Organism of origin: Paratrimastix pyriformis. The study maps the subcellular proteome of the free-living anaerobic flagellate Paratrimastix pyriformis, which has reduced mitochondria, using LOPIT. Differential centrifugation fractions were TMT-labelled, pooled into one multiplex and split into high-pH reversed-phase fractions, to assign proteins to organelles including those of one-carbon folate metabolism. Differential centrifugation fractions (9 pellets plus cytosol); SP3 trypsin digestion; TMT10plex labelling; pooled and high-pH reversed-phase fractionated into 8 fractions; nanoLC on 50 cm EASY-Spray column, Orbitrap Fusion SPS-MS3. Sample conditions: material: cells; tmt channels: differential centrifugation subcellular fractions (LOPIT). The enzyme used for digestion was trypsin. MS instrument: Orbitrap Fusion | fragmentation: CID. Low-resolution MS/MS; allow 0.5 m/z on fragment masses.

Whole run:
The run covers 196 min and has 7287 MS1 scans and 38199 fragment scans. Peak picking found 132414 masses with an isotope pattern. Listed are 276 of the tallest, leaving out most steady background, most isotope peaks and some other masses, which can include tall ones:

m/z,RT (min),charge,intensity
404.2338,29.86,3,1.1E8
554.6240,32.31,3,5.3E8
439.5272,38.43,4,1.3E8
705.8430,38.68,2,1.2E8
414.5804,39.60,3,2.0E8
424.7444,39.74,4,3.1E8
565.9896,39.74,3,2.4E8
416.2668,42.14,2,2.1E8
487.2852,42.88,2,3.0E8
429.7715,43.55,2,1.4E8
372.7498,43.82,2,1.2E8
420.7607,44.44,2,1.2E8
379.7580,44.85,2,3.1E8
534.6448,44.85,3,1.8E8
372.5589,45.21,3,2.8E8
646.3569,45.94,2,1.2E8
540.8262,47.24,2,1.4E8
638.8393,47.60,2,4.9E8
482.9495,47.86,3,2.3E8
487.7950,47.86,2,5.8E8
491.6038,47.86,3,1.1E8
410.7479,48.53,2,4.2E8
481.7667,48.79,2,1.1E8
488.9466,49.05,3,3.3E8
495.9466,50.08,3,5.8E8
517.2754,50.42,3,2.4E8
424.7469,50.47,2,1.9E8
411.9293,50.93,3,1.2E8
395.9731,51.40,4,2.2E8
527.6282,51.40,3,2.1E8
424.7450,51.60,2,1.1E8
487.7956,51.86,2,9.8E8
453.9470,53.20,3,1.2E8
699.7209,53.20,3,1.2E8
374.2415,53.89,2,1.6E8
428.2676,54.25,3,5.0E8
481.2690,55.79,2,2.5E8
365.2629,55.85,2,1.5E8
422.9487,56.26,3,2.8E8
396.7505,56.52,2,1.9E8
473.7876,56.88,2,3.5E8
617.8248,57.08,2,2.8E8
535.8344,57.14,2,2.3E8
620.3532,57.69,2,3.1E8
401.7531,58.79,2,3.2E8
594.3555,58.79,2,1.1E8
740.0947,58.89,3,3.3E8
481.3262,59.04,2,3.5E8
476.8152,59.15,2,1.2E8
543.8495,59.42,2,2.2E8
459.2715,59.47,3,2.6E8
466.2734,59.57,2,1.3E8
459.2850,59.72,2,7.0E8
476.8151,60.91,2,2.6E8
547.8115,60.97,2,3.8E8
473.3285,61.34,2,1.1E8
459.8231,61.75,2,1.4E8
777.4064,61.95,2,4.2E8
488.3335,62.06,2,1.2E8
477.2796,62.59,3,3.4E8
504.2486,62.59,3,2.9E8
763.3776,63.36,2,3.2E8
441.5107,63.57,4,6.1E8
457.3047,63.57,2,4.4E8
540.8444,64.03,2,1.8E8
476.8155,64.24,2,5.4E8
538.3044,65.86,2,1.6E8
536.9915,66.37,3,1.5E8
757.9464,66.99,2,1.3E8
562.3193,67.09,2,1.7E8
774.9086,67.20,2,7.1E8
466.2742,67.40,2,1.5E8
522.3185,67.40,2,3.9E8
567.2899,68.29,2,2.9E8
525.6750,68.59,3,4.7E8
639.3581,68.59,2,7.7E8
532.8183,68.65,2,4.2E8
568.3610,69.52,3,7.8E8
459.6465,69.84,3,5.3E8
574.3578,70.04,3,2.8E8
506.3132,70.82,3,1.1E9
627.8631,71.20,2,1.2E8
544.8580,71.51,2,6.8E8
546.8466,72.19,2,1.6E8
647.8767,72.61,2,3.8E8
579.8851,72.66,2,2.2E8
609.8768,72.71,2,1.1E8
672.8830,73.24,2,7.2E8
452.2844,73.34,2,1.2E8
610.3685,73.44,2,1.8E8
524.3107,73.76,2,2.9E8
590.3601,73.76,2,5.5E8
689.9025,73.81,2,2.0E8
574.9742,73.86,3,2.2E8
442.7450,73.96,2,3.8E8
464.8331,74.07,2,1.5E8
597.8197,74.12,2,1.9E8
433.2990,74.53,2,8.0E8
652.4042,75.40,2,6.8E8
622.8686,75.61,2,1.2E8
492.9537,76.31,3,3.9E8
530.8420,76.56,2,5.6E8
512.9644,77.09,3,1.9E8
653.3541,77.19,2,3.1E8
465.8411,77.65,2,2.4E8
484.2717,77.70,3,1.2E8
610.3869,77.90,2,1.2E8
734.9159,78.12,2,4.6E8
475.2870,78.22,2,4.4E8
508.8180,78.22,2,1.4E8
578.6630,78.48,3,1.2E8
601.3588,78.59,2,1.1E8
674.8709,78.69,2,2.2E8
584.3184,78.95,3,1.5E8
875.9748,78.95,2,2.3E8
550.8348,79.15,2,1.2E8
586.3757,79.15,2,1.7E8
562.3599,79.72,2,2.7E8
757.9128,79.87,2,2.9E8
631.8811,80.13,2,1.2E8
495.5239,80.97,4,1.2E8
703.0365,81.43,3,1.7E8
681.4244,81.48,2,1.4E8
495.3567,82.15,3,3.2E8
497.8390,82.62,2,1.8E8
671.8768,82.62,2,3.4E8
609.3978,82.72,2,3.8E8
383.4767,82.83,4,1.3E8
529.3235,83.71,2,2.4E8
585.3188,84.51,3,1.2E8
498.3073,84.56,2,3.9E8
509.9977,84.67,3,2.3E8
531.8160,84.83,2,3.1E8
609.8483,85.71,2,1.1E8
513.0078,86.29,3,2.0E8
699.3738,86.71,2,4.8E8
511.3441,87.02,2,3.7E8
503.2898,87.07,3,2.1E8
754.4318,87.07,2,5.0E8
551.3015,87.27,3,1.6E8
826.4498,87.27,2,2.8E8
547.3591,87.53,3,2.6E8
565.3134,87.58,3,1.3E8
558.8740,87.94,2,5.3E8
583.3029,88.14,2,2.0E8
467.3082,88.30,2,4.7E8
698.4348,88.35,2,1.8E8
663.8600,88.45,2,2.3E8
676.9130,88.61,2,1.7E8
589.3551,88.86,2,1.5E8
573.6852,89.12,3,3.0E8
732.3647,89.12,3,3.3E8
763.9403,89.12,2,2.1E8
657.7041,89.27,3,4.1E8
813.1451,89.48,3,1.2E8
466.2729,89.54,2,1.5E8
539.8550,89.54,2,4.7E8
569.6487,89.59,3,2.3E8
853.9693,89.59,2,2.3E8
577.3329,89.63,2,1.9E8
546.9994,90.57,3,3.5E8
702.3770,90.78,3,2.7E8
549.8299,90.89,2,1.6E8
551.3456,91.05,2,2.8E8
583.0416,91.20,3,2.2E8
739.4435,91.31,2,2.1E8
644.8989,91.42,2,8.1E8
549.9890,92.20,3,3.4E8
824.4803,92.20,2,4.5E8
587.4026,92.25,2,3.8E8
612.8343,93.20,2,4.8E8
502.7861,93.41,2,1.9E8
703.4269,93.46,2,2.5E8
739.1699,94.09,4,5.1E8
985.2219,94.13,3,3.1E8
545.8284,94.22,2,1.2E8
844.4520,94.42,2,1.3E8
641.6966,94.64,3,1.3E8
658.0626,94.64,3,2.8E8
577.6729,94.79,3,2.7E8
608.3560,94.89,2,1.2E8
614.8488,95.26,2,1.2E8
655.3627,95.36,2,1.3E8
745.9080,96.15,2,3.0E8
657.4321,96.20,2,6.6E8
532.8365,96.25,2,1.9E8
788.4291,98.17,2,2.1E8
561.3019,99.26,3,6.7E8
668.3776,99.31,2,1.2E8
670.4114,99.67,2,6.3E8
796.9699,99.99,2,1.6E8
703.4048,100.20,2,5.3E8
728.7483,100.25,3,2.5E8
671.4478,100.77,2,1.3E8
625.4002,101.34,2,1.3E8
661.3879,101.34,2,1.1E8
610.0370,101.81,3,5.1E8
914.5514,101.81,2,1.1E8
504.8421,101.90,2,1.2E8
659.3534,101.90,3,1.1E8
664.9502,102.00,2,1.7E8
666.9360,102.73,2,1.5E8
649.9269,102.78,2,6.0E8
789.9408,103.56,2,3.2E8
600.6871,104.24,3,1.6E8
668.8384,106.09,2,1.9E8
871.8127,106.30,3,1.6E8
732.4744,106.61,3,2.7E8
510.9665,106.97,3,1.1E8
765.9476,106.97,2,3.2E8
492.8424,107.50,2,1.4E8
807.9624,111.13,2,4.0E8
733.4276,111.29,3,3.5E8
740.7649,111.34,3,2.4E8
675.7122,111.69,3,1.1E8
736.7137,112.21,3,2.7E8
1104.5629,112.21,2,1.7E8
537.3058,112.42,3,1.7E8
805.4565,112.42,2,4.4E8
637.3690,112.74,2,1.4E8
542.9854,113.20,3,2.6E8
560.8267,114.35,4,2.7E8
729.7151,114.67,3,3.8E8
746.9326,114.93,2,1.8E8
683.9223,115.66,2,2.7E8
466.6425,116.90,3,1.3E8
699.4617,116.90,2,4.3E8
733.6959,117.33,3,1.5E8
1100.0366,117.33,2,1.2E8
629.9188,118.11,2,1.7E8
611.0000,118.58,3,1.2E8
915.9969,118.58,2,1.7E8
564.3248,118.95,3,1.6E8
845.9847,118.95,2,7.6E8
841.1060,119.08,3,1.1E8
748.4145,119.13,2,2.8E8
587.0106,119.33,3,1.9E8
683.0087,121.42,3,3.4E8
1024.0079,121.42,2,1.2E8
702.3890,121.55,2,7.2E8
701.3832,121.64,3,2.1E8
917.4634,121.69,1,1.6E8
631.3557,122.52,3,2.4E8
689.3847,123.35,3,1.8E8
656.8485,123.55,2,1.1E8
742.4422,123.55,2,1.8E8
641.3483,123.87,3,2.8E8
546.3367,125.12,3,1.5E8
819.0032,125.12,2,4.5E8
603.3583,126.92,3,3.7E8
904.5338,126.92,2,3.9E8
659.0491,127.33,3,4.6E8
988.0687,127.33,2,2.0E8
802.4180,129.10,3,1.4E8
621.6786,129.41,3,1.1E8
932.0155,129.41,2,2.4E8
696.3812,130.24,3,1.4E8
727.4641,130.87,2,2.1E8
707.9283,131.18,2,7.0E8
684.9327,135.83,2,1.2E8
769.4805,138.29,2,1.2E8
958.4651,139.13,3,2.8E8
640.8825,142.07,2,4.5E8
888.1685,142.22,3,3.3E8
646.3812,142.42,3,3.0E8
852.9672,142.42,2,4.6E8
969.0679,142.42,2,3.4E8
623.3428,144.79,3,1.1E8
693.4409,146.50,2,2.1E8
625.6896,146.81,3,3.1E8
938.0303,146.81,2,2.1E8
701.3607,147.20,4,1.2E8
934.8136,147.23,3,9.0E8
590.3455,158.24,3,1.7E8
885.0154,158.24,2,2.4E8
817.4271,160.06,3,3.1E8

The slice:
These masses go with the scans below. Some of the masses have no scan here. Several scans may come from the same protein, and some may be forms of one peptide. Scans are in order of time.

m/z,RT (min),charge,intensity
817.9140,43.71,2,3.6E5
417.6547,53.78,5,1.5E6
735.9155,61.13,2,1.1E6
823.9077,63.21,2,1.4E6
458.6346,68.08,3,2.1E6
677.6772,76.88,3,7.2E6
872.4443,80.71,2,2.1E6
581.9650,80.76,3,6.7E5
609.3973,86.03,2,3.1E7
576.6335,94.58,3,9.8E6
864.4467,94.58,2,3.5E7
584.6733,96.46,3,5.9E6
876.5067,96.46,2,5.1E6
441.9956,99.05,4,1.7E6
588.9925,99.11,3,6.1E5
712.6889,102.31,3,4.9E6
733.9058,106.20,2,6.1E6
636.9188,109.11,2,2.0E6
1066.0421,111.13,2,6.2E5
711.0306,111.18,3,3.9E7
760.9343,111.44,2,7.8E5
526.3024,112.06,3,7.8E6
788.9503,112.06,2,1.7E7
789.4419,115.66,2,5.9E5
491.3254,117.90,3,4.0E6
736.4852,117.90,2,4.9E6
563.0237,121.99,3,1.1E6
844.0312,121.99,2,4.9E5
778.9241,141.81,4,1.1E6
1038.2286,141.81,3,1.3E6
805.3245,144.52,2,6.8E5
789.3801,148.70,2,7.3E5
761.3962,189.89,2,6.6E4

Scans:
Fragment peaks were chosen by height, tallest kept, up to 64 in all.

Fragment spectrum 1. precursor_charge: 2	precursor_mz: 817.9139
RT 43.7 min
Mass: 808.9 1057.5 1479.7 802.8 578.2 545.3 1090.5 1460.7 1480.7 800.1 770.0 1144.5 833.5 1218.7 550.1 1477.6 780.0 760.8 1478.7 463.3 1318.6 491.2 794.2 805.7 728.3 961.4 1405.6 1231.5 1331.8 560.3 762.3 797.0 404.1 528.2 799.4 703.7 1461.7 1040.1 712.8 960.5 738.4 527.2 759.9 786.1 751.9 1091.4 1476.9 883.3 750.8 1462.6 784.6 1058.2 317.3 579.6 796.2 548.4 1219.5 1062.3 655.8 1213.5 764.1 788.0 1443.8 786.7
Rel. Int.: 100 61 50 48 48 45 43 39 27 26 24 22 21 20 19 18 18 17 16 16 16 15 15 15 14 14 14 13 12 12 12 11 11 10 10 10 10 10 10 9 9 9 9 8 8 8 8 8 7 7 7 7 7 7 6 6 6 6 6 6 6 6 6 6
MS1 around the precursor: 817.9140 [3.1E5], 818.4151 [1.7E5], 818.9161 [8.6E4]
Proposed peptides:
  (+229.16)-SSSSPSAQEQLER, probability 99%
Identified fragments: 317.3 [b1]; 404.1 [b2]; 463.3 [a3]; 491.2 [b3]; 527.2 [y4-H2O]; 528.2 [y4-NH3]; 545.3 [y4]; 560.3 [b4-H2O]; 578.2 [b4]; 762.3 [b6]; 784.6 [y6-H2O]; 808.9 [parent-H2O++]; 833.5 [b7]; 960.5 [y8]; 961.4 [b8]; 1057.5 [y9]; 1090.5 [b9]; 1091.4 [b9 isotope]; 1144.5 [y10]; 1213.5 [y11-H2O]; 1218.7 [b10]; 1219.5 [b10 isotope]; 1231.5 [y11]; 1318.6 [y12]; 1331.8 [b11]; 1443.8 [b12-NH3]; 1460.7 [b12]; 1461.7 [b12 isotope]

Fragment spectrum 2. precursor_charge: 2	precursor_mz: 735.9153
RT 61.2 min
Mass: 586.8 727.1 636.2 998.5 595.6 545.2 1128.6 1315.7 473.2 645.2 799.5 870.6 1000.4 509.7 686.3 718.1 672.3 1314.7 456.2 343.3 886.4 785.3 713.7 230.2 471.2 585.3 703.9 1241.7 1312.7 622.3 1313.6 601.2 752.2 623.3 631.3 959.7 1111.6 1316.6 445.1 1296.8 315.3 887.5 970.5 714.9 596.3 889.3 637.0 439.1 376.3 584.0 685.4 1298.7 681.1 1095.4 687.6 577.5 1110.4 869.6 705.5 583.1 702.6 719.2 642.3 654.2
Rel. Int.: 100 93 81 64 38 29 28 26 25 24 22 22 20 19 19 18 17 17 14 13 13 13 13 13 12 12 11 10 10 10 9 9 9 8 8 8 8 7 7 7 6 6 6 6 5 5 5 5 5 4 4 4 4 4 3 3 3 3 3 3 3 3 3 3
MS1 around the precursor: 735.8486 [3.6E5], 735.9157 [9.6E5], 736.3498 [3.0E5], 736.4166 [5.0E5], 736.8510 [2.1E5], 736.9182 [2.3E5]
Proposed peptides:
  (+229.16)-LQNTIAQPNSR, probability 99%
Identified fragments: 315.3 [a1]; 343.3 [b1]; 376.3 [y3]; 456.2 [y4-NH3]; 471.2 [b2]; 473.2 [y4]; 585.3 [b3]; 601.2 [y5]; 654.2 [y6-H2O]; 672.3 [y6]; 686.3 [b4]; 727.1 [parent-H2O++]; 785.3 [y7]; 799.5 [b5]; 886.4 [y8]; 887.5 [y8 isotope]; 970.5 [a7]; 998.5 [b7]; 1000.4 [y9]; 1110.4 [y10-H2O]; 1111.6 [y10-NH3]; 1128.6 [y10]; 1296.8 [b10]

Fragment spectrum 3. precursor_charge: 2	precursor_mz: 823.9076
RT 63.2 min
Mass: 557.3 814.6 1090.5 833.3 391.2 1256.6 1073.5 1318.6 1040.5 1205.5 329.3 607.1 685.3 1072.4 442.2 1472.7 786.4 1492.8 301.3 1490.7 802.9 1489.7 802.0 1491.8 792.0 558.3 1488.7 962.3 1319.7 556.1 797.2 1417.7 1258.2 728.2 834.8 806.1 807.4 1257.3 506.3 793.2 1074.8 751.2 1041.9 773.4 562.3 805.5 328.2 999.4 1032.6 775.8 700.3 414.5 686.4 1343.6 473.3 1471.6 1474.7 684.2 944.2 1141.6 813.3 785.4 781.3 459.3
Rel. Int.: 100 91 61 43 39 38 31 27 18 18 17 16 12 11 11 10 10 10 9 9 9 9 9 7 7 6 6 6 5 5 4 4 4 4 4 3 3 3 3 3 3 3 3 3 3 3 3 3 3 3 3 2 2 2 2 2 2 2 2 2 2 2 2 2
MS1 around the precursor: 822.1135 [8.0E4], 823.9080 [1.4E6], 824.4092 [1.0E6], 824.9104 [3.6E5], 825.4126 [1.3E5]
Proposed peptides:
  (+229.16)-VLDQEPETDSER, probability 99%
Identified fragments: 301.3 [a1]; 329.3 [b1]; 391.2 [y3]; 442.2 [b2]; 506.3 [y4]; 557.3 [b3]; 558.3 [b3 isotope]; 607.1 [y5]; 685.3 [b4]; 686.4 [b4 isotope]; 786.4 [a5]; 814.6 [parent-H2O++]; 833.3 [y7]; 1040.5 [b7]; 1072.4 [y9-H2O]; 1090.5 [y9]; 1141.6 [b8]; 1205.5 [y10]; 1256.6 [b9]; 1318.6 [y11]; 1319.7 [y11 isotope]; 1343.6 [b10]; 1472.7 [b11]

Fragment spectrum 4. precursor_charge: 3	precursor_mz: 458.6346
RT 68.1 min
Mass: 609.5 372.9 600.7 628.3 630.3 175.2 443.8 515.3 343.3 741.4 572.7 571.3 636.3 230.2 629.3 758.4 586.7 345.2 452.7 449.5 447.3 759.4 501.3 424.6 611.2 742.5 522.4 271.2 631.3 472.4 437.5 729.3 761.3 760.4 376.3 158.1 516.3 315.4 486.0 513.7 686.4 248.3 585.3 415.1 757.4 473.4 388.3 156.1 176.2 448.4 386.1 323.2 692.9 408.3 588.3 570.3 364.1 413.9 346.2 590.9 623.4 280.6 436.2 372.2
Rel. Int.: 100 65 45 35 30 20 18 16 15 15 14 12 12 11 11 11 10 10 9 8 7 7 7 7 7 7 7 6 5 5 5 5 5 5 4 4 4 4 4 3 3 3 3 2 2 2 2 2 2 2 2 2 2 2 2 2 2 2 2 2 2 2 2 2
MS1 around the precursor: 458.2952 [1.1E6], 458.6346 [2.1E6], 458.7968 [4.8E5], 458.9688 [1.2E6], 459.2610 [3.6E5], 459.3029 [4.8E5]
Proposed peptides:
  (+229.16)-TGIEVLK(+229.16)R, probability 99%
Identified fragments: 158.1 [y1-NH3]; 175.2 [y1]; 372.9 [y4++]; 388.3 [b2]; 437.5 [y5++]; 452.7 [parent-H2O+++]; 501.3 [b3]; 515.3 [y2-NH3]; 516.3 [y2-NH3 isotope]; 522.4 [y7++]; 600.7 [b7++]; 628.3 [y3-NH3]; 629.3 [y3-NH3 isotope]; 630.3 [b4]; 631.3 [b4 isotope]; 729.3 [b5]

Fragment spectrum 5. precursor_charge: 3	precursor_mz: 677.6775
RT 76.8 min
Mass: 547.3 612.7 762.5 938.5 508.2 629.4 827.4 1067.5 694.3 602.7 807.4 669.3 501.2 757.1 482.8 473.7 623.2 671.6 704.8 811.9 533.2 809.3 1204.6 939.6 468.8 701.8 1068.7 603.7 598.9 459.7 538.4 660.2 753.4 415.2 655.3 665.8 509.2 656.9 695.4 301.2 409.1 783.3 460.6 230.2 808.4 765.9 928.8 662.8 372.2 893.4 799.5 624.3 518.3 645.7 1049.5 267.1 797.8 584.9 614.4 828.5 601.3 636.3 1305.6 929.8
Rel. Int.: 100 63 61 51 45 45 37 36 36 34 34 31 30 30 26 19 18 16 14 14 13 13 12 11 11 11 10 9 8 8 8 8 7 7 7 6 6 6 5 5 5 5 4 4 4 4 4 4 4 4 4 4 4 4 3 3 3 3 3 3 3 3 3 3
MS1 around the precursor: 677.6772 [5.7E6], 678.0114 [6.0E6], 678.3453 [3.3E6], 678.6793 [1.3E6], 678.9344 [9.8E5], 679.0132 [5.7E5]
Proposed peptides:
  (+229.16)-AAEQPTHEMLADVYAR, probability 99%
Identified fragments: 301.2 [b1]; 372.2 [b2]; 409.1 [y3]; 473.7 [b7-H2O++]; 482.8 [b7++]; 501.2 [b3]; 508.2 [y4]; 509.2 [y4 isotope]; 538.4 [b8-H2O++]; 547.3 [b8++]; 601.3 [a4]; 602.7 [y10++]; 612.7 [b9++]; 623.2 [y5]; 624.3 [y5 isotope]; 629.4 [b4]; 669.3 [b10++]; 671.6 [parent-H2O+++]; 694.3 [y6]; 695.4 [y6 isotope]; 701.8 [y12++]; 704.8 [b11++]; 753.4 [b12-H2O++]; 757.1 [y13-H2O++]; 762.5 [b12++]; 765.9 [y13++]; 807.4 [y7]; 808.4 [y7 isotope]; 809.3 [b6-H2O]; 811.9 [b13++]; 827.4 [b6]; 828.5 [b6 isotope]; 893.4 [b14++]; 928.8 [b15++]; 938.5 [y8]; 939.6 [y8 isotope]; 1049.5 [y9-H2O]; 1067.5 [y9]; 1068.7 [y9 isotope]; 1204.6 [y10]; 1305.6 [y11]

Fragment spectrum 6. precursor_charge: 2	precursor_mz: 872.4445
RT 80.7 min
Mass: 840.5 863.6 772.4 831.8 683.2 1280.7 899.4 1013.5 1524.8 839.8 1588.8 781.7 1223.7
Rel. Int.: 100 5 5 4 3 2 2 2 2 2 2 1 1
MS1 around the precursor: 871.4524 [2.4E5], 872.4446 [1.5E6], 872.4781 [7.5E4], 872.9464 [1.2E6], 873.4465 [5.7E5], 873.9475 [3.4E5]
Proposed peptides:
  (+229.16)-SM(+15.99)GPLNSEFC(+57.02)K(+229.16), probability 90%
Identified fragments: 683.2 [y3]; 863.6 [parent-H2O++]; 1013.5 [y6]; 1223.7 [y8]; 1280.7 [y9]

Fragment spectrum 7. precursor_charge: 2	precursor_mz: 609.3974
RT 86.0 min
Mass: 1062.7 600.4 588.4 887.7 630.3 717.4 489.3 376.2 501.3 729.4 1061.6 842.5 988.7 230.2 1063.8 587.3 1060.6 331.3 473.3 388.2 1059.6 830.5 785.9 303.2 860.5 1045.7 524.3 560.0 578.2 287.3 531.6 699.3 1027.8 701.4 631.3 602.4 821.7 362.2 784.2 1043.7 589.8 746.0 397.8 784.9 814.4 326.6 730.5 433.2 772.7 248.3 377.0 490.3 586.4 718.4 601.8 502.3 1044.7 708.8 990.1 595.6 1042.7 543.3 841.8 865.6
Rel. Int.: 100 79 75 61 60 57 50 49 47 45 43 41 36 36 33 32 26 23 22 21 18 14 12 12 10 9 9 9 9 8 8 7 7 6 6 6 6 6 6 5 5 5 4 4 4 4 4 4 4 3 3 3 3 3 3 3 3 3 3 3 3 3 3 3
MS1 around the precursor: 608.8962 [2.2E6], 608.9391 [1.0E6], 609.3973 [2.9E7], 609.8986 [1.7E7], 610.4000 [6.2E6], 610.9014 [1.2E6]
Against scan 4, the neutral mass is about 156.10 Da lighter. The peaks in common include scan 4's b2, b3, b4 and b5.
Proposed peptides:
  (+229.16)-TGIEVLK(+229.16), probability 99%
Identified fragments: 303.2 [a1]; 331.3 [b1]; 376.2 [y1]; 388.2 [b2]; 473.3 [a3]; 489.3 [y2]; 490.3 [y2 isotope]; 501.3 [b3]; 502.3 [b3 isotope]; 588.4 [y3]; 600.4 [parent-H2O++]; 630.3 [b4]; 631.3 [b4 isotope]; 699.3 [y4-H2O]; 701.4 [a5]; 717.4 [y4]; 718.4 [y4 isotope]; 729.4 [b5]; 730.5 [b5 isotope]; 814.4 [a6]; 830.5 [y5]; 842.5 [b6]; 887.7 [y6]

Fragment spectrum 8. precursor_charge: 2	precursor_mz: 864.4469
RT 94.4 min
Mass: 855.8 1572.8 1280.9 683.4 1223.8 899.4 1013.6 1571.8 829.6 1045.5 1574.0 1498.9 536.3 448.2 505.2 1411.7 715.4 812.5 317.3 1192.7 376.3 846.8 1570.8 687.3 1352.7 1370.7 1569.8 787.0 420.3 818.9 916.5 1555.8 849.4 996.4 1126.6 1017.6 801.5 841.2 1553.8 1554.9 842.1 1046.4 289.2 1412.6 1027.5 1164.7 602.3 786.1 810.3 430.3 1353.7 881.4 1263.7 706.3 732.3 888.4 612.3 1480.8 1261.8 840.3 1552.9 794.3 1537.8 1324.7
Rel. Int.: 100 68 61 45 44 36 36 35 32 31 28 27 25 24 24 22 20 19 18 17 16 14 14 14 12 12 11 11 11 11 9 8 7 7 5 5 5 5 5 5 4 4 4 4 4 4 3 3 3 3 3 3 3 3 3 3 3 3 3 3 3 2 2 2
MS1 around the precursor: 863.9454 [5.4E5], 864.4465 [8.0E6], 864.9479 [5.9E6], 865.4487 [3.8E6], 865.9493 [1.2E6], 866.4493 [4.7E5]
Against scan 6, the neutral mass is about 16.00 Da lighter. Recurring here: scan 6's y3, y6, y8 and y9.
Proposed peptides:
  (+229.16)-SMGPLNSEFC(+57.02)K(+229.16), probability 99%
Identified fragments: 289.2 [a1]; 317.3 [b1]; 376.3 [y1]; 420.3 [a2]; 430.3 [b2-H2O]; 448.2 [b2]; 505.2 [b3]; 536.3 [y2]; 602.3 [b4]; 612.3 [y8++]; 683.4 [y3]; 687.3 [a5]; 715.4 [b5]; 794.3 [y4-H2O]; 801.5 [a6]; 812.5 [y4]; 829.6 [b6]; 855.8 [parent-H2O++]; 881.4 [y5-H2O]; 899.4 [y5]; 916.5 [b7]; 996.4 [y6-NH3]; 1013.6 [y6]; 1017.6 [a8]; 1027.5 [b8-H2O]; 1045.5 [b8]; 1046.4 [b8 isotope]; 1126.6 [y7]; 1164.7 [a9]; 1192.7 [b9]; 1223.8 [y8]; 1263.7 [y9-NH3]; 1280.9 [y9]; 1324.7 [a10]; 1352.7 [b10]; 1353.7 [b10 isotope]; 1411.7 [y10]; 1412.6 [y10 isotope]

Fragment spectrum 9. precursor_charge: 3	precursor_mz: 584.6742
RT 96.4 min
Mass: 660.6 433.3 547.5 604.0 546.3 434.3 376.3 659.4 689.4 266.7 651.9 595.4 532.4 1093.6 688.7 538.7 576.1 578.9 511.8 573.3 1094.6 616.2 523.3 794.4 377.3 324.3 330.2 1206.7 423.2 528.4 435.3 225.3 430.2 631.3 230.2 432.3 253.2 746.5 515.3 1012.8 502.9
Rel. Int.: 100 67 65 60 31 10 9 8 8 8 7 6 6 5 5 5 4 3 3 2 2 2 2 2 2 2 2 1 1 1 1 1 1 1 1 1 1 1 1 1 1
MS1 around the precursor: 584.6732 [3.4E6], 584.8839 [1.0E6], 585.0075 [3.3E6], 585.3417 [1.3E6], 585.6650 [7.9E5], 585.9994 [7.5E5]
Proposed peptides:
  (+229.16)-SIGSGYGGNALLGK(+229.16), probability 99%
Identified fragments: 376.3 [y1]; 377.3 [y1 isotope]; 433.3 [y2]; 434.3 [y2 isotope]; 511.8 [b9++]; 546.3 [y3]; 547.5 [b10++]; 578.9 [parent-H2O+++]; 604.0 [b11++]; 631.3 [b5]; 659.4 [y4]; 660.6 [b12++]; 794.4 [b6]; 1093.6 [b10]; 1094.6 [b10 isotope]; 1206.7 [b11]

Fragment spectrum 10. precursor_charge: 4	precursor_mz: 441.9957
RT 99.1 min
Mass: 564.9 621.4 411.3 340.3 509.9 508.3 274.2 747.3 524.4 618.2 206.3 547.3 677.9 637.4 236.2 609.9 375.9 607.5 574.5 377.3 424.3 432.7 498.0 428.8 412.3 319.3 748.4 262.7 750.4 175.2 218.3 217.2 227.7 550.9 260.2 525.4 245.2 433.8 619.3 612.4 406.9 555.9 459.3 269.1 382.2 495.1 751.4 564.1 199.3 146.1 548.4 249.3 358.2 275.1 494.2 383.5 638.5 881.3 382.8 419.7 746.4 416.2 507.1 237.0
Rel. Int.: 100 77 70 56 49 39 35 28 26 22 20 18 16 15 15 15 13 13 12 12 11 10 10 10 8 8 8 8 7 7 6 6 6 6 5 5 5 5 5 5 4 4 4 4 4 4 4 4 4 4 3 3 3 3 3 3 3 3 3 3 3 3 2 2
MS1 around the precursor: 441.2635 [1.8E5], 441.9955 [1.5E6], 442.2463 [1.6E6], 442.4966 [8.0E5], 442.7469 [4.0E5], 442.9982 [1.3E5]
Proposed peptides:
  (+229.16)-WMAEHMLILHVR, probability 99%
Identified fragments: 175.2 [y1]; 206.3 [y3++]; 262.7 [y4++]; 274.2 [y2]; 319.3 [y5++]; 340.3 [y8+++]; 375.9 [y6++]; 411.3 [y3]; 412.3 [y3 isotope]; 416.2 [b1]; 498.0 [b10+++]; 508.3 [b6++]; 509.9 [y8++]; 524.4 [y4]; 525.4 [y4 isotope]; 547.3 [b2]; 548.4 [b2 isotope]; 564.9 [b7++]; 574.5 [y9++]; 609.9 [y10++]; 621.4 [b8++]; 637.4 [y5]; 638.5 [y5 isotope]; 677.9 [b9++]; 746.4 [b10++]; 747.3 [b4]; 748.4 [b4 isotope]; 750.4 [y6]; 751.4 [y6 isotope]

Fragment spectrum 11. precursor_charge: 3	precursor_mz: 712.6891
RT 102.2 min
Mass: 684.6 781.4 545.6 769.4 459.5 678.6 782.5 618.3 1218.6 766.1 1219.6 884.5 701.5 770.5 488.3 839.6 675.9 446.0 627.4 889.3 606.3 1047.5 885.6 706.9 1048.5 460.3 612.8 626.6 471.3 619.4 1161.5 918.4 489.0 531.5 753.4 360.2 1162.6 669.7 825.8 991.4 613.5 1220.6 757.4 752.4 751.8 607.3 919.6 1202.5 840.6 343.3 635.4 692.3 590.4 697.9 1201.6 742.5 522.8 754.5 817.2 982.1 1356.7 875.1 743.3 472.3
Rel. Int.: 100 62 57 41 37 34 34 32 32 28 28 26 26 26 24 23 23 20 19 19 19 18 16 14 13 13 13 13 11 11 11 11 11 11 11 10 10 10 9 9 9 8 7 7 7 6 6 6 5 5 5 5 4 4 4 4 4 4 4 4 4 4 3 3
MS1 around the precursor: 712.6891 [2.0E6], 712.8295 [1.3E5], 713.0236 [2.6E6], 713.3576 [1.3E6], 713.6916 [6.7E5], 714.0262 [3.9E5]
Proposed peptides:
  (+229.16)-LQFYHGNYDYFVGQR, probability 99%
Identified fragments: 343.3 [b1]; 360.2 [y3]; 471.3 [b2]; 472.3 [b2 isotope]; 488.3 [b6++]; 545.6 [b7++]; 590.4 [a3]; 606.3 [y5]; 607.3 [y5 isotope]; 618.3 [b3]; 619.4 [b3 isotope]; 626.6 [b8++]; 678.6 [y11++]; 684.6 [b9++]; 706.9 [parent-H2O+++]; 752.4 [y6-NH3]; 766.1 [b10++]; 769.4 [y6]; 770.5 [y6 isotope]; 781.4 [b4]; 782.5 [b4 isotope]; 839.6 [b11++]; 884.5 [y7]; 885.6 [y7 isotope]; 918.4 [b5]; 919.6 [b5 isotope]; 1047.5 [y8]; 1048.5 [y8 isotope]; 1161.5 [y9]; 1201.6 [y10-NH3]; 1218.6 [y10]; 1219.6 [y10 isotope]

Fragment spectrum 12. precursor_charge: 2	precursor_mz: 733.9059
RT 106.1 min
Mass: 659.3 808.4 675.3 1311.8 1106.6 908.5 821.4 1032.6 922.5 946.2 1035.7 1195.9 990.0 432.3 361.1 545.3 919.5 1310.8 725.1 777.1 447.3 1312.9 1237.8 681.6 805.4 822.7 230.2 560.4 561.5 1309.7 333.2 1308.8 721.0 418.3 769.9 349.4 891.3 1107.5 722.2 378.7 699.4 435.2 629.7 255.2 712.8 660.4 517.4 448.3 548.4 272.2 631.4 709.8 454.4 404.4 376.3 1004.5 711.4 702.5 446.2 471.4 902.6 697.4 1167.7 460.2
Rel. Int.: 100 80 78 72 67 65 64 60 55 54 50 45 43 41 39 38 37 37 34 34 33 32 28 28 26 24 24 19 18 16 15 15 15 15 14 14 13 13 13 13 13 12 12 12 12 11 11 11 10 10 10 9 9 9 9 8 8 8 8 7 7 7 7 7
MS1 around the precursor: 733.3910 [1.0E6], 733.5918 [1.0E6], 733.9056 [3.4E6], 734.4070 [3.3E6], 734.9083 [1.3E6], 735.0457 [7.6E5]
Proposed peptides:
  (+229.16)-MALNPYLYPR, probability 99%
Identified fragments: 255.2 [y2-NH3]; 272.2 [y2]; 333.2 [a1]; 361.1 [b1]; 404.4 [a2]; 418.3 [y3-NH3]; 432.3 [b2]; 435.2 [y3]; 517.4 [a3]; 545.3 [b3]; 548.4 [y4]; 631.4 [a4]; 659.3 [b4]; 660.4 [b4 isotope]; 711.4 [y5]; 725.1 [parent-H2O++]; 808.4 [y6]; 902.6 [b6-NH3]; 919.5 [b6]; 922.5 [y7]; 1032.6 [b7]; 1035.7 [y8]; 1106.6 [y9]; 1107.5 [y9 isotope]; 1167.7 [a8]

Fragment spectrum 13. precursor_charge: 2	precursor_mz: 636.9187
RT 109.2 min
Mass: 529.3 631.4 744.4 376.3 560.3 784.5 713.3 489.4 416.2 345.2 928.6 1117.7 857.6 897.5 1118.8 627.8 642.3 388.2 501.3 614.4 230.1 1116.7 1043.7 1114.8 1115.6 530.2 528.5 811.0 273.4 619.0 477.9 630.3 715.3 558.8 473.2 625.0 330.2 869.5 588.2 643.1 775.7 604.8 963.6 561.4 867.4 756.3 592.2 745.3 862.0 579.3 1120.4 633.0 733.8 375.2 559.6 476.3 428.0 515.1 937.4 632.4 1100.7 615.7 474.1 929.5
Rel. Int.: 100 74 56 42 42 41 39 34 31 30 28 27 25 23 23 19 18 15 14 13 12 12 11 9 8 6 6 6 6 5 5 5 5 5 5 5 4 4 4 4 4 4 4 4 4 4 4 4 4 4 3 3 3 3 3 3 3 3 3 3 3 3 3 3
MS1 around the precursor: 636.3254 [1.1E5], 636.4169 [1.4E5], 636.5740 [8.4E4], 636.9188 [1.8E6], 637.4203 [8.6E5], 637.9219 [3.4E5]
Proposed peptides:
  (+229.16)-DALIAALK(+229.16), probability 99%
Identified fragments: 345.2 [b1]; 376.3 [y1]; 388.2 [a2]; 416.2 [b2]; 489.4 [y2]; 501.3 [a3]; 529.3 [b3]; 530.2 [b3 isotope]; 560.3 [y3]; 561.4 [y3 isotope]; 614.4 [y4-NH3 or a4]; 627.8 [parent-H2O++]; 631.4 [y4]; 632.4 [y4 isotope]; 642.3 [b4]; 713.3 [b5]; 744.4 [y5]; 745.3 [y5 isotope]; 784.5 [b6]; 857.6 [y6]; 869.5 [a7]; 897.5 [b7]; 928.6 [y7]; 929.5 [y7 isotope]

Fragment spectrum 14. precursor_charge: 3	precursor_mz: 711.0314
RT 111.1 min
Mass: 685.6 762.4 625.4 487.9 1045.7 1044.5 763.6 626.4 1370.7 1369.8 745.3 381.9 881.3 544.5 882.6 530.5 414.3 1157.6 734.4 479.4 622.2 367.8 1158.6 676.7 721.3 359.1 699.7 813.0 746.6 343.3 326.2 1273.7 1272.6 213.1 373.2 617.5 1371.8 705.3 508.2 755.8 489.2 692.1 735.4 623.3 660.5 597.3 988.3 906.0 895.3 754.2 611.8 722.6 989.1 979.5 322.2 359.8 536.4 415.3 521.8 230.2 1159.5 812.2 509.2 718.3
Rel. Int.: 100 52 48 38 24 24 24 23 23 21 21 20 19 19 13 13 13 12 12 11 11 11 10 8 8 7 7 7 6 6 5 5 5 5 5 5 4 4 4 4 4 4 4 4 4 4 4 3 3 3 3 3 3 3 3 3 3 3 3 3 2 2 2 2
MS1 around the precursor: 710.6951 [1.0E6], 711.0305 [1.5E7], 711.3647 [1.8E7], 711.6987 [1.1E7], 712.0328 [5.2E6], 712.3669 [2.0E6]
Proposed peptides:
  (+229.16)-LAPNHPDIYC(+57.02)VNWFR, probability 99%
Identified fragments: 322.2 [y2]; 343.3 [b1]; 381.9 [b5++]; 414.3 [b2]; 415.3 [b2 isotope]; 487.9 [b7++]; 508.2 [y3]; 544.5 [b8++]; 622.2 [y4]; 623.3 [y4 isotope]; 625.4 [b4]; 626.4 [b4 isotope]; 676.7 [y10-NH3++ or y10-H2O++]; 685.6 [y10++]; 721.3 [y5]; 734.4 [a5]; 762.4 [b5]; 763.6 [b5 isotope]; 881.3 [y6]; 1044.5 [y7]; 1157.6 [y8]; 1158.6 [y8 isotope]; 1272.6 [y9]; 1273.7 [y9 isotope]; 1369.8 [y10]; 1370.7 [y10 isotope]

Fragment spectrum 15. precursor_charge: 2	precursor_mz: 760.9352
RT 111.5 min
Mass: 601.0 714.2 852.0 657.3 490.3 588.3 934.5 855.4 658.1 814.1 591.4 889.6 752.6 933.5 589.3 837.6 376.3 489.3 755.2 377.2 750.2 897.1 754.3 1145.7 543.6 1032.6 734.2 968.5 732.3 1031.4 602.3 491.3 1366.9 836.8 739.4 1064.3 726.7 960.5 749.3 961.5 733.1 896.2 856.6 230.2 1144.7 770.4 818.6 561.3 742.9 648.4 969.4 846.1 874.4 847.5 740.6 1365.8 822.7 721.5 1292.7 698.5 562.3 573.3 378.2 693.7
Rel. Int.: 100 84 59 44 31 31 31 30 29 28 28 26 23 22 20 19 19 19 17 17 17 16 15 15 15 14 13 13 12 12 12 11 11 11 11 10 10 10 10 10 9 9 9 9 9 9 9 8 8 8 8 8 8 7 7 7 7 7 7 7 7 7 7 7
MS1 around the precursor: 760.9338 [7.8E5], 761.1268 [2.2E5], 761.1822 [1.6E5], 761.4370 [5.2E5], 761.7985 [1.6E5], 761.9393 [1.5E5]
Proposed peptides:
  (+229.16)-FLASGLDQTLAR, probability 99%
Identified fragments: 490.3 [b2]; 491.3 [b2 isotope]; 561.3 [b3]; 588.3 [y5]; 648.4 [b4]; 818.6 [b6]; 855.4 [y8-H2O]; 856.6 [y8-H2O isotope]; 933.5 [b7]; 960.5 [y9]; 1031.4 [y10]; 1144.7 [y11 or b9-H2O]; 1145.7 [b9-NH3]

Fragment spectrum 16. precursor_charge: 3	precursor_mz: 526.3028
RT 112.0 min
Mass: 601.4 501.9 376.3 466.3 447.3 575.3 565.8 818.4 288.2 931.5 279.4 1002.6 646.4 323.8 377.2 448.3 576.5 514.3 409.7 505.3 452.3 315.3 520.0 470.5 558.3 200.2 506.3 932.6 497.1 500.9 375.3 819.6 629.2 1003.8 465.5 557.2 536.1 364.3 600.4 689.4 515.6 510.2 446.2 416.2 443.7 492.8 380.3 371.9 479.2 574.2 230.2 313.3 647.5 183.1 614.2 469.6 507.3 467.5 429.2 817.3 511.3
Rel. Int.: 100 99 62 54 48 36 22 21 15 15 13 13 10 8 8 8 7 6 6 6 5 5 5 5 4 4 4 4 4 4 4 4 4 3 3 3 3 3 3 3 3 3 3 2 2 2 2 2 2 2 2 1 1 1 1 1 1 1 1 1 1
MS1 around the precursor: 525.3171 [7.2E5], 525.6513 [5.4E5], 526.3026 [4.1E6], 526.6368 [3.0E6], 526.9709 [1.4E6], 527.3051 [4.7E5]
Proposed peptides:
  (+229.16)-WIC(+57.02)ELAQAK(+229.16), probability 99%
Identified fragments: 288.2 [y3++]; 323.8 [y4++]; 376.3 [y1]; 377.2 [y1 isotope]; 380.3 [y5++]; 409.7 [b4++]; 416.2 [b1]; 447.3 [y2]; 448.3 [y2 isotope]; 466.3 [b5++]; 492.8 [b6-H2O++]; 501.9 [b6++]; 565.8 [b7++]; 575.3 [y3]; 576.5 [y3 isotope]; 601.4 [b8++]; 646.4 [y4]; 647.5 [y4 isotope]; 689.4 [b3]; 818.4 [b4]; 931.5 [b5]; 932.6 [b5 isotope]; 1002.6 [b6]; 1003.8 [b6 isotope]

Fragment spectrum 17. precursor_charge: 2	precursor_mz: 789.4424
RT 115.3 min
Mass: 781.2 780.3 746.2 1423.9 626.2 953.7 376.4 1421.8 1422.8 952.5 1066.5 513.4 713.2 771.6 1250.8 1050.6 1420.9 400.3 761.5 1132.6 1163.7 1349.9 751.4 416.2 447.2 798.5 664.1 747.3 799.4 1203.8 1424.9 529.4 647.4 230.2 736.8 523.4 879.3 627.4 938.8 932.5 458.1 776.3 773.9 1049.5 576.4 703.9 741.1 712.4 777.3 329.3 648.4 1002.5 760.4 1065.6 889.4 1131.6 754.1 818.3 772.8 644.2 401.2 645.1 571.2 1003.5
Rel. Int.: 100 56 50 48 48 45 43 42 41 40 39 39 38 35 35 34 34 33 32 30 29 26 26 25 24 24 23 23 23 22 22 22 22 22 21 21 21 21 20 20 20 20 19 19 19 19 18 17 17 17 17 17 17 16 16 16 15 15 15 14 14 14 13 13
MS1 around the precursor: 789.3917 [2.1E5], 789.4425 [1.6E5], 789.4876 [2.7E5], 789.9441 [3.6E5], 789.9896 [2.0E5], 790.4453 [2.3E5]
Against scan 16, the neutral mass is about 0.98 Da heavier. Recurring here: scan 16's b1, b4, b6, y1 and y2.
Proposed peptides:
  (+229.16)-WIC(+57.02)ELAQ(+0.98)AK(+229.16), probability 99%
Identified fragments: 376.4 [y1]; 416.2 [b1]; 447.2 [y2]; 529.4 [b2]; 576.4 [y3]; 647.4 [y4]; 760.4 [y5]; 780.3 [parent-H2O++]; 818.3 [b4]; 889.4 [y6]; 1002.5 [b6]; 1003.5 [b6 isotope]; 1049.5 [y7]; 1131.6 [b7]

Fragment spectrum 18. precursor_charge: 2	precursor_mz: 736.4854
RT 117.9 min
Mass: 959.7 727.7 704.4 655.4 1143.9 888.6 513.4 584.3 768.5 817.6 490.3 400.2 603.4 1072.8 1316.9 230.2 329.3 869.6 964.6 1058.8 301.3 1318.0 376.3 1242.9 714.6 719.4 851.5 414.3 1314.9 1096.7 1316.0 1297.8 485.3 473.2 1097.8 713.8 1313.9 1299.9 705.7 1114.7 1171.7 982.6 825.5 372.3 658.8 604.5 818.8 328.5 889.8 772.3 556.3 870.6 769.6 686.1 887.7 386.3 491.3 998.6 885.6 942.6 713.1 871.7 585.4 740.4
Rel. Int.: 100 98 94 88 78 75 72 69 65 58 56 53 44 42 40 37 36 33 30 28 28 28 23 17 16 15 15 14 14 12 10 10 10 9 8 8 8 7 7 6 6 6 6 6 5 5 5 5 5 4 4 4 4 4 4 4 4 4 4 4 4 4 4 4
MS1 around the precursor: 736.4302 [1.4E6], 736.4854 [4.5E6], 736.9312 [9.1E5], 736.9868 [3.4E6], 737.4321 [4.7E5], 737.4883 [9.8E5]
Proposed peptides:
  (+229.16)-VALAALTLNK(+229.16), probability 99%
Identified fragments: 301.3 [a1]; 329.3 [b1]; 372.3 [a2]; 376.3 [y1]; 400.2 [b2]; 473.2 [y2-NH3]; 485.3 [a3]; 490.3 [y2]; 491.3 [y2 isotope]; 513.4 [b3]; 556.3 [a4]; 584.3 [b4]; 603.4 [y3]; 604.5 [y3 isotope]; 655.4 [b5]; 704.4 [y4]; 727.7 [parent-H2O++]; 768.5 [b6]; 769.6 [b6 isotope]; 817.6 [y5]; 818.8 [y5 isotope]; 851.5 [b7-H2O]; 869.6 [b7]; 888.6 [y6]; 889.8 [y6 isotope]; 942.6 [y7-NH3]; 959.7 [y7]; 964.6 [b8-H2O]; 982.6 [b8]; 1072.8 [y8]; 1096.7 [b9]; 1097.8 [b9 isotope]; 1143.9 [y9]

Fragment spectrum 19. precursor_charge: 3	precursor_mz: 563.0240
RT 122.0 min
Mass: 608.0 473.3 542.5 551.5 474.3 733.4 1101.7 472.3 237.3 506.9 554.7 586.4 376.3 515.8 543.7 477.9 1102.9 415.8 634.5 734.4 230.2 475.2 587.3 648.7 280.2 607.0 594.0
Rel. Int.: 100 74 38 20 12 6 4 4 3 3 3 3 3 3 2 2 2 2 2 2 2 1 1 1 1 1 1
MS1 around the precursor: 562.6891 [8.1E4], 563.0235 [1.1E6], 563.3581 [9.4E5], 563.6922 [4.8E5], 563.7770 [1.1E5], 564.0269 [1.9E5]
Proposed peptides:
  (+229.16)-LYQVPLSAIPK(+229.16), probability 99%
Identified fragments: 237.3 [y2++]; 376.3 [y1]; 472.3 [b6++]; 473.3 [y2]; 474.3 [y2 isotope]; 477.9 [y7++]; 506.9 [b7-H2O++]; 515.8 [b7++]; 542.5 [b8-H2O++]; 551.5 [b8++]; 586.4 [y3]; 608.0 [b9++]; 733.4 [b4]; 734.4 [b4 isotope]; 1101.7 [b8]

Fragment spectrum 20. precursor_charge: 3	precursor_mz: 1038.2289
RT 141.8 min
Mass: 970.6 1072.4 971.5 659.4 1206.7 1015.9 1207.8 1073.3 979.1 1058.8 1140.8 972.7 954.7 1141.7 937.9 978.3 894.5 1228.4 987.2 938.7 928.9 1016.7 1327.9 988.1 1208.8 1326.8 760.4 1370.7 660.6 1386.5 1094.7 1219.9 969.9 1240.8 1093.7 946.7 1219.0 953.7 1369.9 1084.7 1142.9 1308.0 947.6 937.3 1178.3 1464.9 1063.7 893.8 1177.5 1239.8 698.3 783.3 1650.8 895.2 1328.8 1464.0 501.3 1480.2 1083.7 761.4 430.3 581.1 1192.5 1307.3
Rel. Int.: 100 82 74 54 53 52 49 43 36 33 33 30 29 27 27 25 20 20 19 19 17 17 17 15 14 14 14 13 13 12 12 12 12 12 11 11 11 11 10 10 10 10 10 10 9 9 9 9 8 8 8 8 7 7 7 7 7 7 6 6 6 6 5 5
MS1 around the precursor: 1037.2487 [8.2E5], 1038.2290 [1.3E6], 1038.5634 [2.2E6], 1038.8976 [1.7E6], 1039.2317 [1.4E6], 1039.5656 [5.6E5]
Proposed peptides:
  (+229.16)-LSAPNAYFLPC(+57.02)WHSVGLPLTPGEK(+229.16), probability 99%
Identified fragments: 430.3 [b2]; 501.3 [b3]; 659.4 [y4]; 660.6 [y4 isotope]; 760.4 [y5]; 761.4 [y5 isotope]; 783.3 [b6]; 893.8 [b13++]; 895.2 [y22+++]; 937.9 [b14++]; 946.7 [b7]; 970.6 [y7]; 971.5 [y7 isotope]; 978.3 [b15-H2O++]; 987.2 [b15++]; 1015.9 [b16++]; 1072.4 [b17++]; 1083.7 [y8]; 1093.7 [b8]; 1140.8 [y9]; 1141.7 [y9 isotope]; 1177.5 [b19++]; 1206.7 [b9]; 1207.8 [b9 isotope]; 1239.8 [y10]; 1326.8 [y11]

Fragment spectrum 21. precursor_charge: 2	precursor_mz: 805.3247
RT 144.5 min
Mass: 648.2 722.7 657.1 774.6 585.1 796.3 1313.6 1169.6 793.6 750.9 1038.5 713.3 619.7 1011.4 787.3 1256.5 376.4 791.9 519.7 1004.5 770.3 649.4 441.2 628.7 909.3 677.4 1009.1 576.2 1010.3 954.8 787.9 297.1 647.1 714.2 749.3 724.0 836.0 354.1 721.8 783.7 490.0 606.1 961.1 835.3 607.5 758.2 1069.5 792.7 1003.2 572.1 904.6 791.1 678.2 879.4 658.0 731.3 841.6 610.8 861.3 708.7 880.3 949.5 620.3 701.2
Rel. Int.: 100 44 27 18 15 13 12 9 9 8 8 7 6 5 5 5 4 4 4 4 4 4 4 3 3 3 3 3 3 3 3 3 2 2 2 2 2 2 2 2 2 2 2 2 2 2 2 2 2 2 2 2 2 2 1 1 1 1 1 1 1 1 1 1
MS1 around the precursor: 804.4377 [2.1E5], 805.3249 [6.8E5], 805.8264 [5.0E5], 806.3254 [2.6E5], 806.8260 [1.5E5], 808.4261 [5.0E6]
Proposed peptides:
  (+229.16)-IC(+57.02)DMC(+57.02)EMSGMF, probability 90%
Identified fragments: 297.1 [y2]; 441.2 [y4]; 749.3 [b4]; 796.3 [parent-H2O++]; 909.3 [b5]; 1038.5 [b6]; 1169.6 [b7]; 1256.5 [b8]; 1313.6 [b9]

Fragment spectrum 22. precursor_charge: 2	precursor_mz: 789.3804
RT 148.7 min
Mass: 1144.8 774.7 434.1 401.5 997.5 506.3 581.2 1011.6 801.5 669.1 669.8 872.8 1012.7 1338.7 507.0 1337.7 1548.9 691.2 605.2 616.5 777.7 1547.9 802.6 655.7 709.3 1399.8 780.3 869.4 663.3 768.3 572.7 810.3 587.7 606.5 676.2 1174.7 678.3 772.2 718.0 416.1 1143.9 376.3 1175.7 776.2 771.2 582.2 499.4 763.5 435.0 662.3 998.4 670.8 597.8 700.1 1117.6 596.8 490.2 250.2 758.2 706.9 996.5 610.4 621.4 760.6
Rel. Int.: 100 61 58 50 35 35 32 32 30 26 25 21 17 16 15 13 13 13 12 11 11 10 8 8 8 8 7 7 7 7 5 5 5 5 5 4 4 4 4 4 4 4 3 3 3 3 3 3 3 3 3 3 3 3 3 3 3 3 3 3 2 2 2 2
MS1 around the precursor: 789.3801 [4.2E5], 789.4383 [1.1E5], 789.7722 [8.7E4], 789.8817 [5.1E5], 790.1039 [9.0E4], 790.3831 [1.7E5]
Proposed peptides:
  (+229.16)-DYFLTGAFPSAC(+57.02), probability 99%
Identified fragments: 250.2 [y2]; 416.1 [y4-H2O]; 434.1 [y4]; 435.0 [y4 isotope]; 490.2 [b2-H2O]; 581.2 [y5]; 582.2 [y5 isotope]; 691.2 [y7-H2O]; 709.3 [y7]; 768.3 [b4]; 810.3 [y8]; 869.4 [b5]; 997.5 [b7]; 998.4 [b7 isotope]; 1144.8 [b8]; 1399.8 [b11]

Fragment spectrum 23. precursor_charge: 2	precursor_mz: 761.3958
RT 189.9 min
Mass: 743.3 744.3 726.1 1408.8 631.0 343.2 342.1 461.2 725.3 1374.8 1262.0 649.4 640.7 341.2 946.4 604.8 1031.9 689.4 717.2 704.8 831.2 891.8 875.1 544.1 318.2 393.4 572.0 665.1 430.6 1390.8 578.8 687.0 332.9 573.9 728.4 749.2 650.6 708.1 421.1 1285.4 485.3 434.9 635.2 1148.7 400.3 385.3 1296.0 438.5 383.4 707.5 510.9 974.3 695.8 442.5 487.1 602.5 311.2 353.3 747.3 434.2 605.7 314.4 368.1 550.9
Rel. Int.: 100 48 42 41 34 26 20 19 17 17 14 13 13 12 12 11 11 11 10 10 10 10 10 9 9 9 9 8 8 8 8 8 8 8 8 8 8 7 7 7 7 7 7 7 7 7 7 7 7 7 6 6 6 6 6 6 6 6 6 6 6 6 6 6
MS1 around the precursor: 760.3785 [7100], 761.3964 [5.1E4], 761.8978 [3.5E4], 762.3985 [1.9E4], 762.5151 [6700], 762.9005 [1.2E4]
Proposed peptides: none found

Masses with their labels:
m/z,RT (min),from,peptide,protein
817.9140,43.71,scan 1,(+229.16)-SSSSPSAQEQLER,ABC transporter F family member 3 (A0ABQ8UMK5)
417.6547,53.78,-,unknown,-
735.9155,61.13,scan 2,(+229.16)-LQNTIAQPNSR,phosphoenolpyruvate carboxykinase (GTP) (A0ABQ8UUK3)
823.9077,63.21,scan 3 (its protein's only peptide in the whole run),(+229.16)-VLDQEPETDSER,Replication factor A protein 3 (A0ABQ8UFP8) (rests on one peptide)
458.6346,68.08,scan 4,(+229.16)-TGIEVLK(+229.16)R,phosphoenolpyruvate carboxykinase (GTP) (A0ABQ8UUK3)
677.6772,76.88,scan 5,(+229.16)-AAEQPTHEMLADVYAR,ABC transporter F family member 3 (A0ABQ8UMK5)
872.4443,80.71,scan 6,(+229.16)-SM(+15.99)GPLNSEFC(+57.02)K(+229.16),phosphoenolpyruvate carboxykinase (GTP) (A0ABQ8UUK3)
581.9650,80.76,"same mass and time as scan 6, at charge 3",(+229.16)-SM(+15.99)GPLNSEFC(+57.02)K(+229.16),phosphoenolpyruvate carboxykinase (GTP) (A0ABQ8UUK3)
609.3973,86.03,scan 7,(+229.16)-TGIEVLK(+229.16),phosphoenolpyruvate carboxykinase (GTP) (A0ABQ8UUK3)
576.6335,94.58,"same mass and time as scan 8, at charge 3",(+229.16)-SMGPLNSEFC(+57.02)K(+229.16),phosphoenolpyruvate carboxykinase (GTP) (A0ABQ8UUK3)
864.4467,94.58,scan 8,(+229.16)-SMGPLNSEFC(+57.02)K(+229.16),phosphoenolpyruvate carboxykinase (GTP) (A0ABQ8UUK3)
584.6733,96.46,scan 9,(+229.16)-SIGSGYGGNALLGK(+229.16),phosphoenolpyruvate carboxykinase (GTP) (A0ABQ8UUK3)
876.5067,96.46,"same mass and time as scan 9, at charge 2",(+229.16)-SIGSGYGGNALLGK(+229.16),phosphoenolpyruvate carboxykinase (GTP) (A0ABQ8UUK3)
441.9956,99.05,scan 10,(+229.16)-WMAEHMLILHVR,phosphoenolpyruvate carboxykinase (GTP) (A0ABQ8UUK3)
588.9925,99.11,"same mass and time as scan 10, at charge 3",(+229.16)-WMAEHMLILHVR,phosphoenolpyruvate carboxykinase (GTP) (A0ABQ8UUK3)
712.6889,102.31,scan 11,(+229.16)-LQFYHGNYDYFVGQR,ABC transporter F family member 3 (A0ABQ8UMK5)
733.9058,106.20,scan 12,(+229.16)-MALNPYLYPR,phosphoenolpyruvate carboxykinase (GTP) (A0ABQ8UUK3)
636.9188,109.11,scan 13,(+229.16)-DALIAALK(+229.16),ABC transporter F family member 3 (A0ABQ8UMK5)
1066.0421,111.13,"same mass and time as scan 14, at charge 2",(+229.16)-LAPNHPDIYC(+57.02)VNWFR,phosphoenolpyruvate carboxykinase (GTP) (A0ABQ8UUK3)
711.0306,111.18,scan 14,(+229.16)-LAPNHPDIYC(+57.02)VNWFR,phosphoenolpyruvate carboxykinase (GTP) (A0ABQ8UUK3)
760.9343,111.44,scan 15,(+229.16)-FLASGLDQTLAR,phosphoenolpyruvate carboxykinase (GTP) (A0ABQ8UUK3)
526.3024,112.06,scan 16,(+229.16)-WIC(+57.02)ELAQAK(+229.16),phosphoenolpyruvate carboxykinase (GTP) (A0ABQ8UUK3)
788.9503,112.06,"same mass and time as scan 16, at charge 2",(+229.16)-WIC(+57.02)ELAQAK(+229.16),phosphoenolpyruvate carboxykinase (GTP) (A0ABQ8UUK3)
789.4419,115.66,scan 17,(+229.16)-WIC(+57.02)ELAQ(+0.98)AK(+229.16),phosphoenolpyruvate carboxykinase (GTP) (A0ABQ8UUK3)
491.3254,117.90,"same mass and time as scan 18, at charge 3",(+229.16)-VALAALTLNK(+229.16),ABC transporter F family member 3 (A0ABQ8UMK5)
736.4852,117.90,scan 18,(+229.16)-VALAALTLNK(+229.16),ABC transporter F family member 3 (A0ABQ8UMK5)
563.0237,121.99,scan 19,(+229.16)-LYQVPLSAIPK(+229.16),phosphoenolpyruvate carboxykinase (GTP) (A0ABQ8UUK3)
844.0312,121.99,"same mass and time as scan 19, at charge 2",(+229.16)-LYQVPLSAIPK(+229.16),phosphoenolpyruvate carboxykinase (GTP) (A0ABQ8UUK3)
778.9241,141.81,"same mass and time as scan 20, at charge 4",(+229.16)-LSAPNAYFLPC(+57.02)WHSVGLPLTPGEK(+229.16),phosphoenolpyruvate carboxykinase (GTP) (A0ABQ8UUK3)
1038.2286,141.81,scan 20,(+229.16)-LSAPNAYFLPC(+57.02)WHSVGLPLTPGEK(+229.16),phosphoenolpyruvate carboxykinase (GTP) (A0ABQ8UUK3)
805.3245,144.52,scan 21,(+229.16)-IC(+57.02)DMC(+57.02)EMSGMF,phosphoenolpyruvate carboxykinase (GTP) (A0ABQ8UUK3)
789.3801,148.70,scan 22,(+229.16)-DYFLTGAFPSAC(+57.02),phosphoenolpyruvate carboxykinase (GTP) (A0ABQ8UUK3)
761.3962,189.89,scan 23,unknown,-

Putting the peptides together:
- Scans 1, 5, 11, 13 and 18: 5 peptides of ABC transporter F family member 3 (PAPYR_3759, A0ABQ8UMK5). These scans cover residues 101-113, 317-332, 440-454, 666-675 and 695-702 of its 754 residues.
- Scans 2, 4, 6, 7, 8, 9, 10, 12, 14, 15, 16, 17, 19, 20, 21 and 22: 14 peptides of phosphoenolpyruvate carboxykinase (GTP) (PAPYR_1883, A0ABQ8UUK3). These scans cover residues 77-97, 125-135, 185-195, 216-247, 282-295, 314-325, 335-346, 464-474, 572-586, 609-617 and 708-719 of its 732 residues.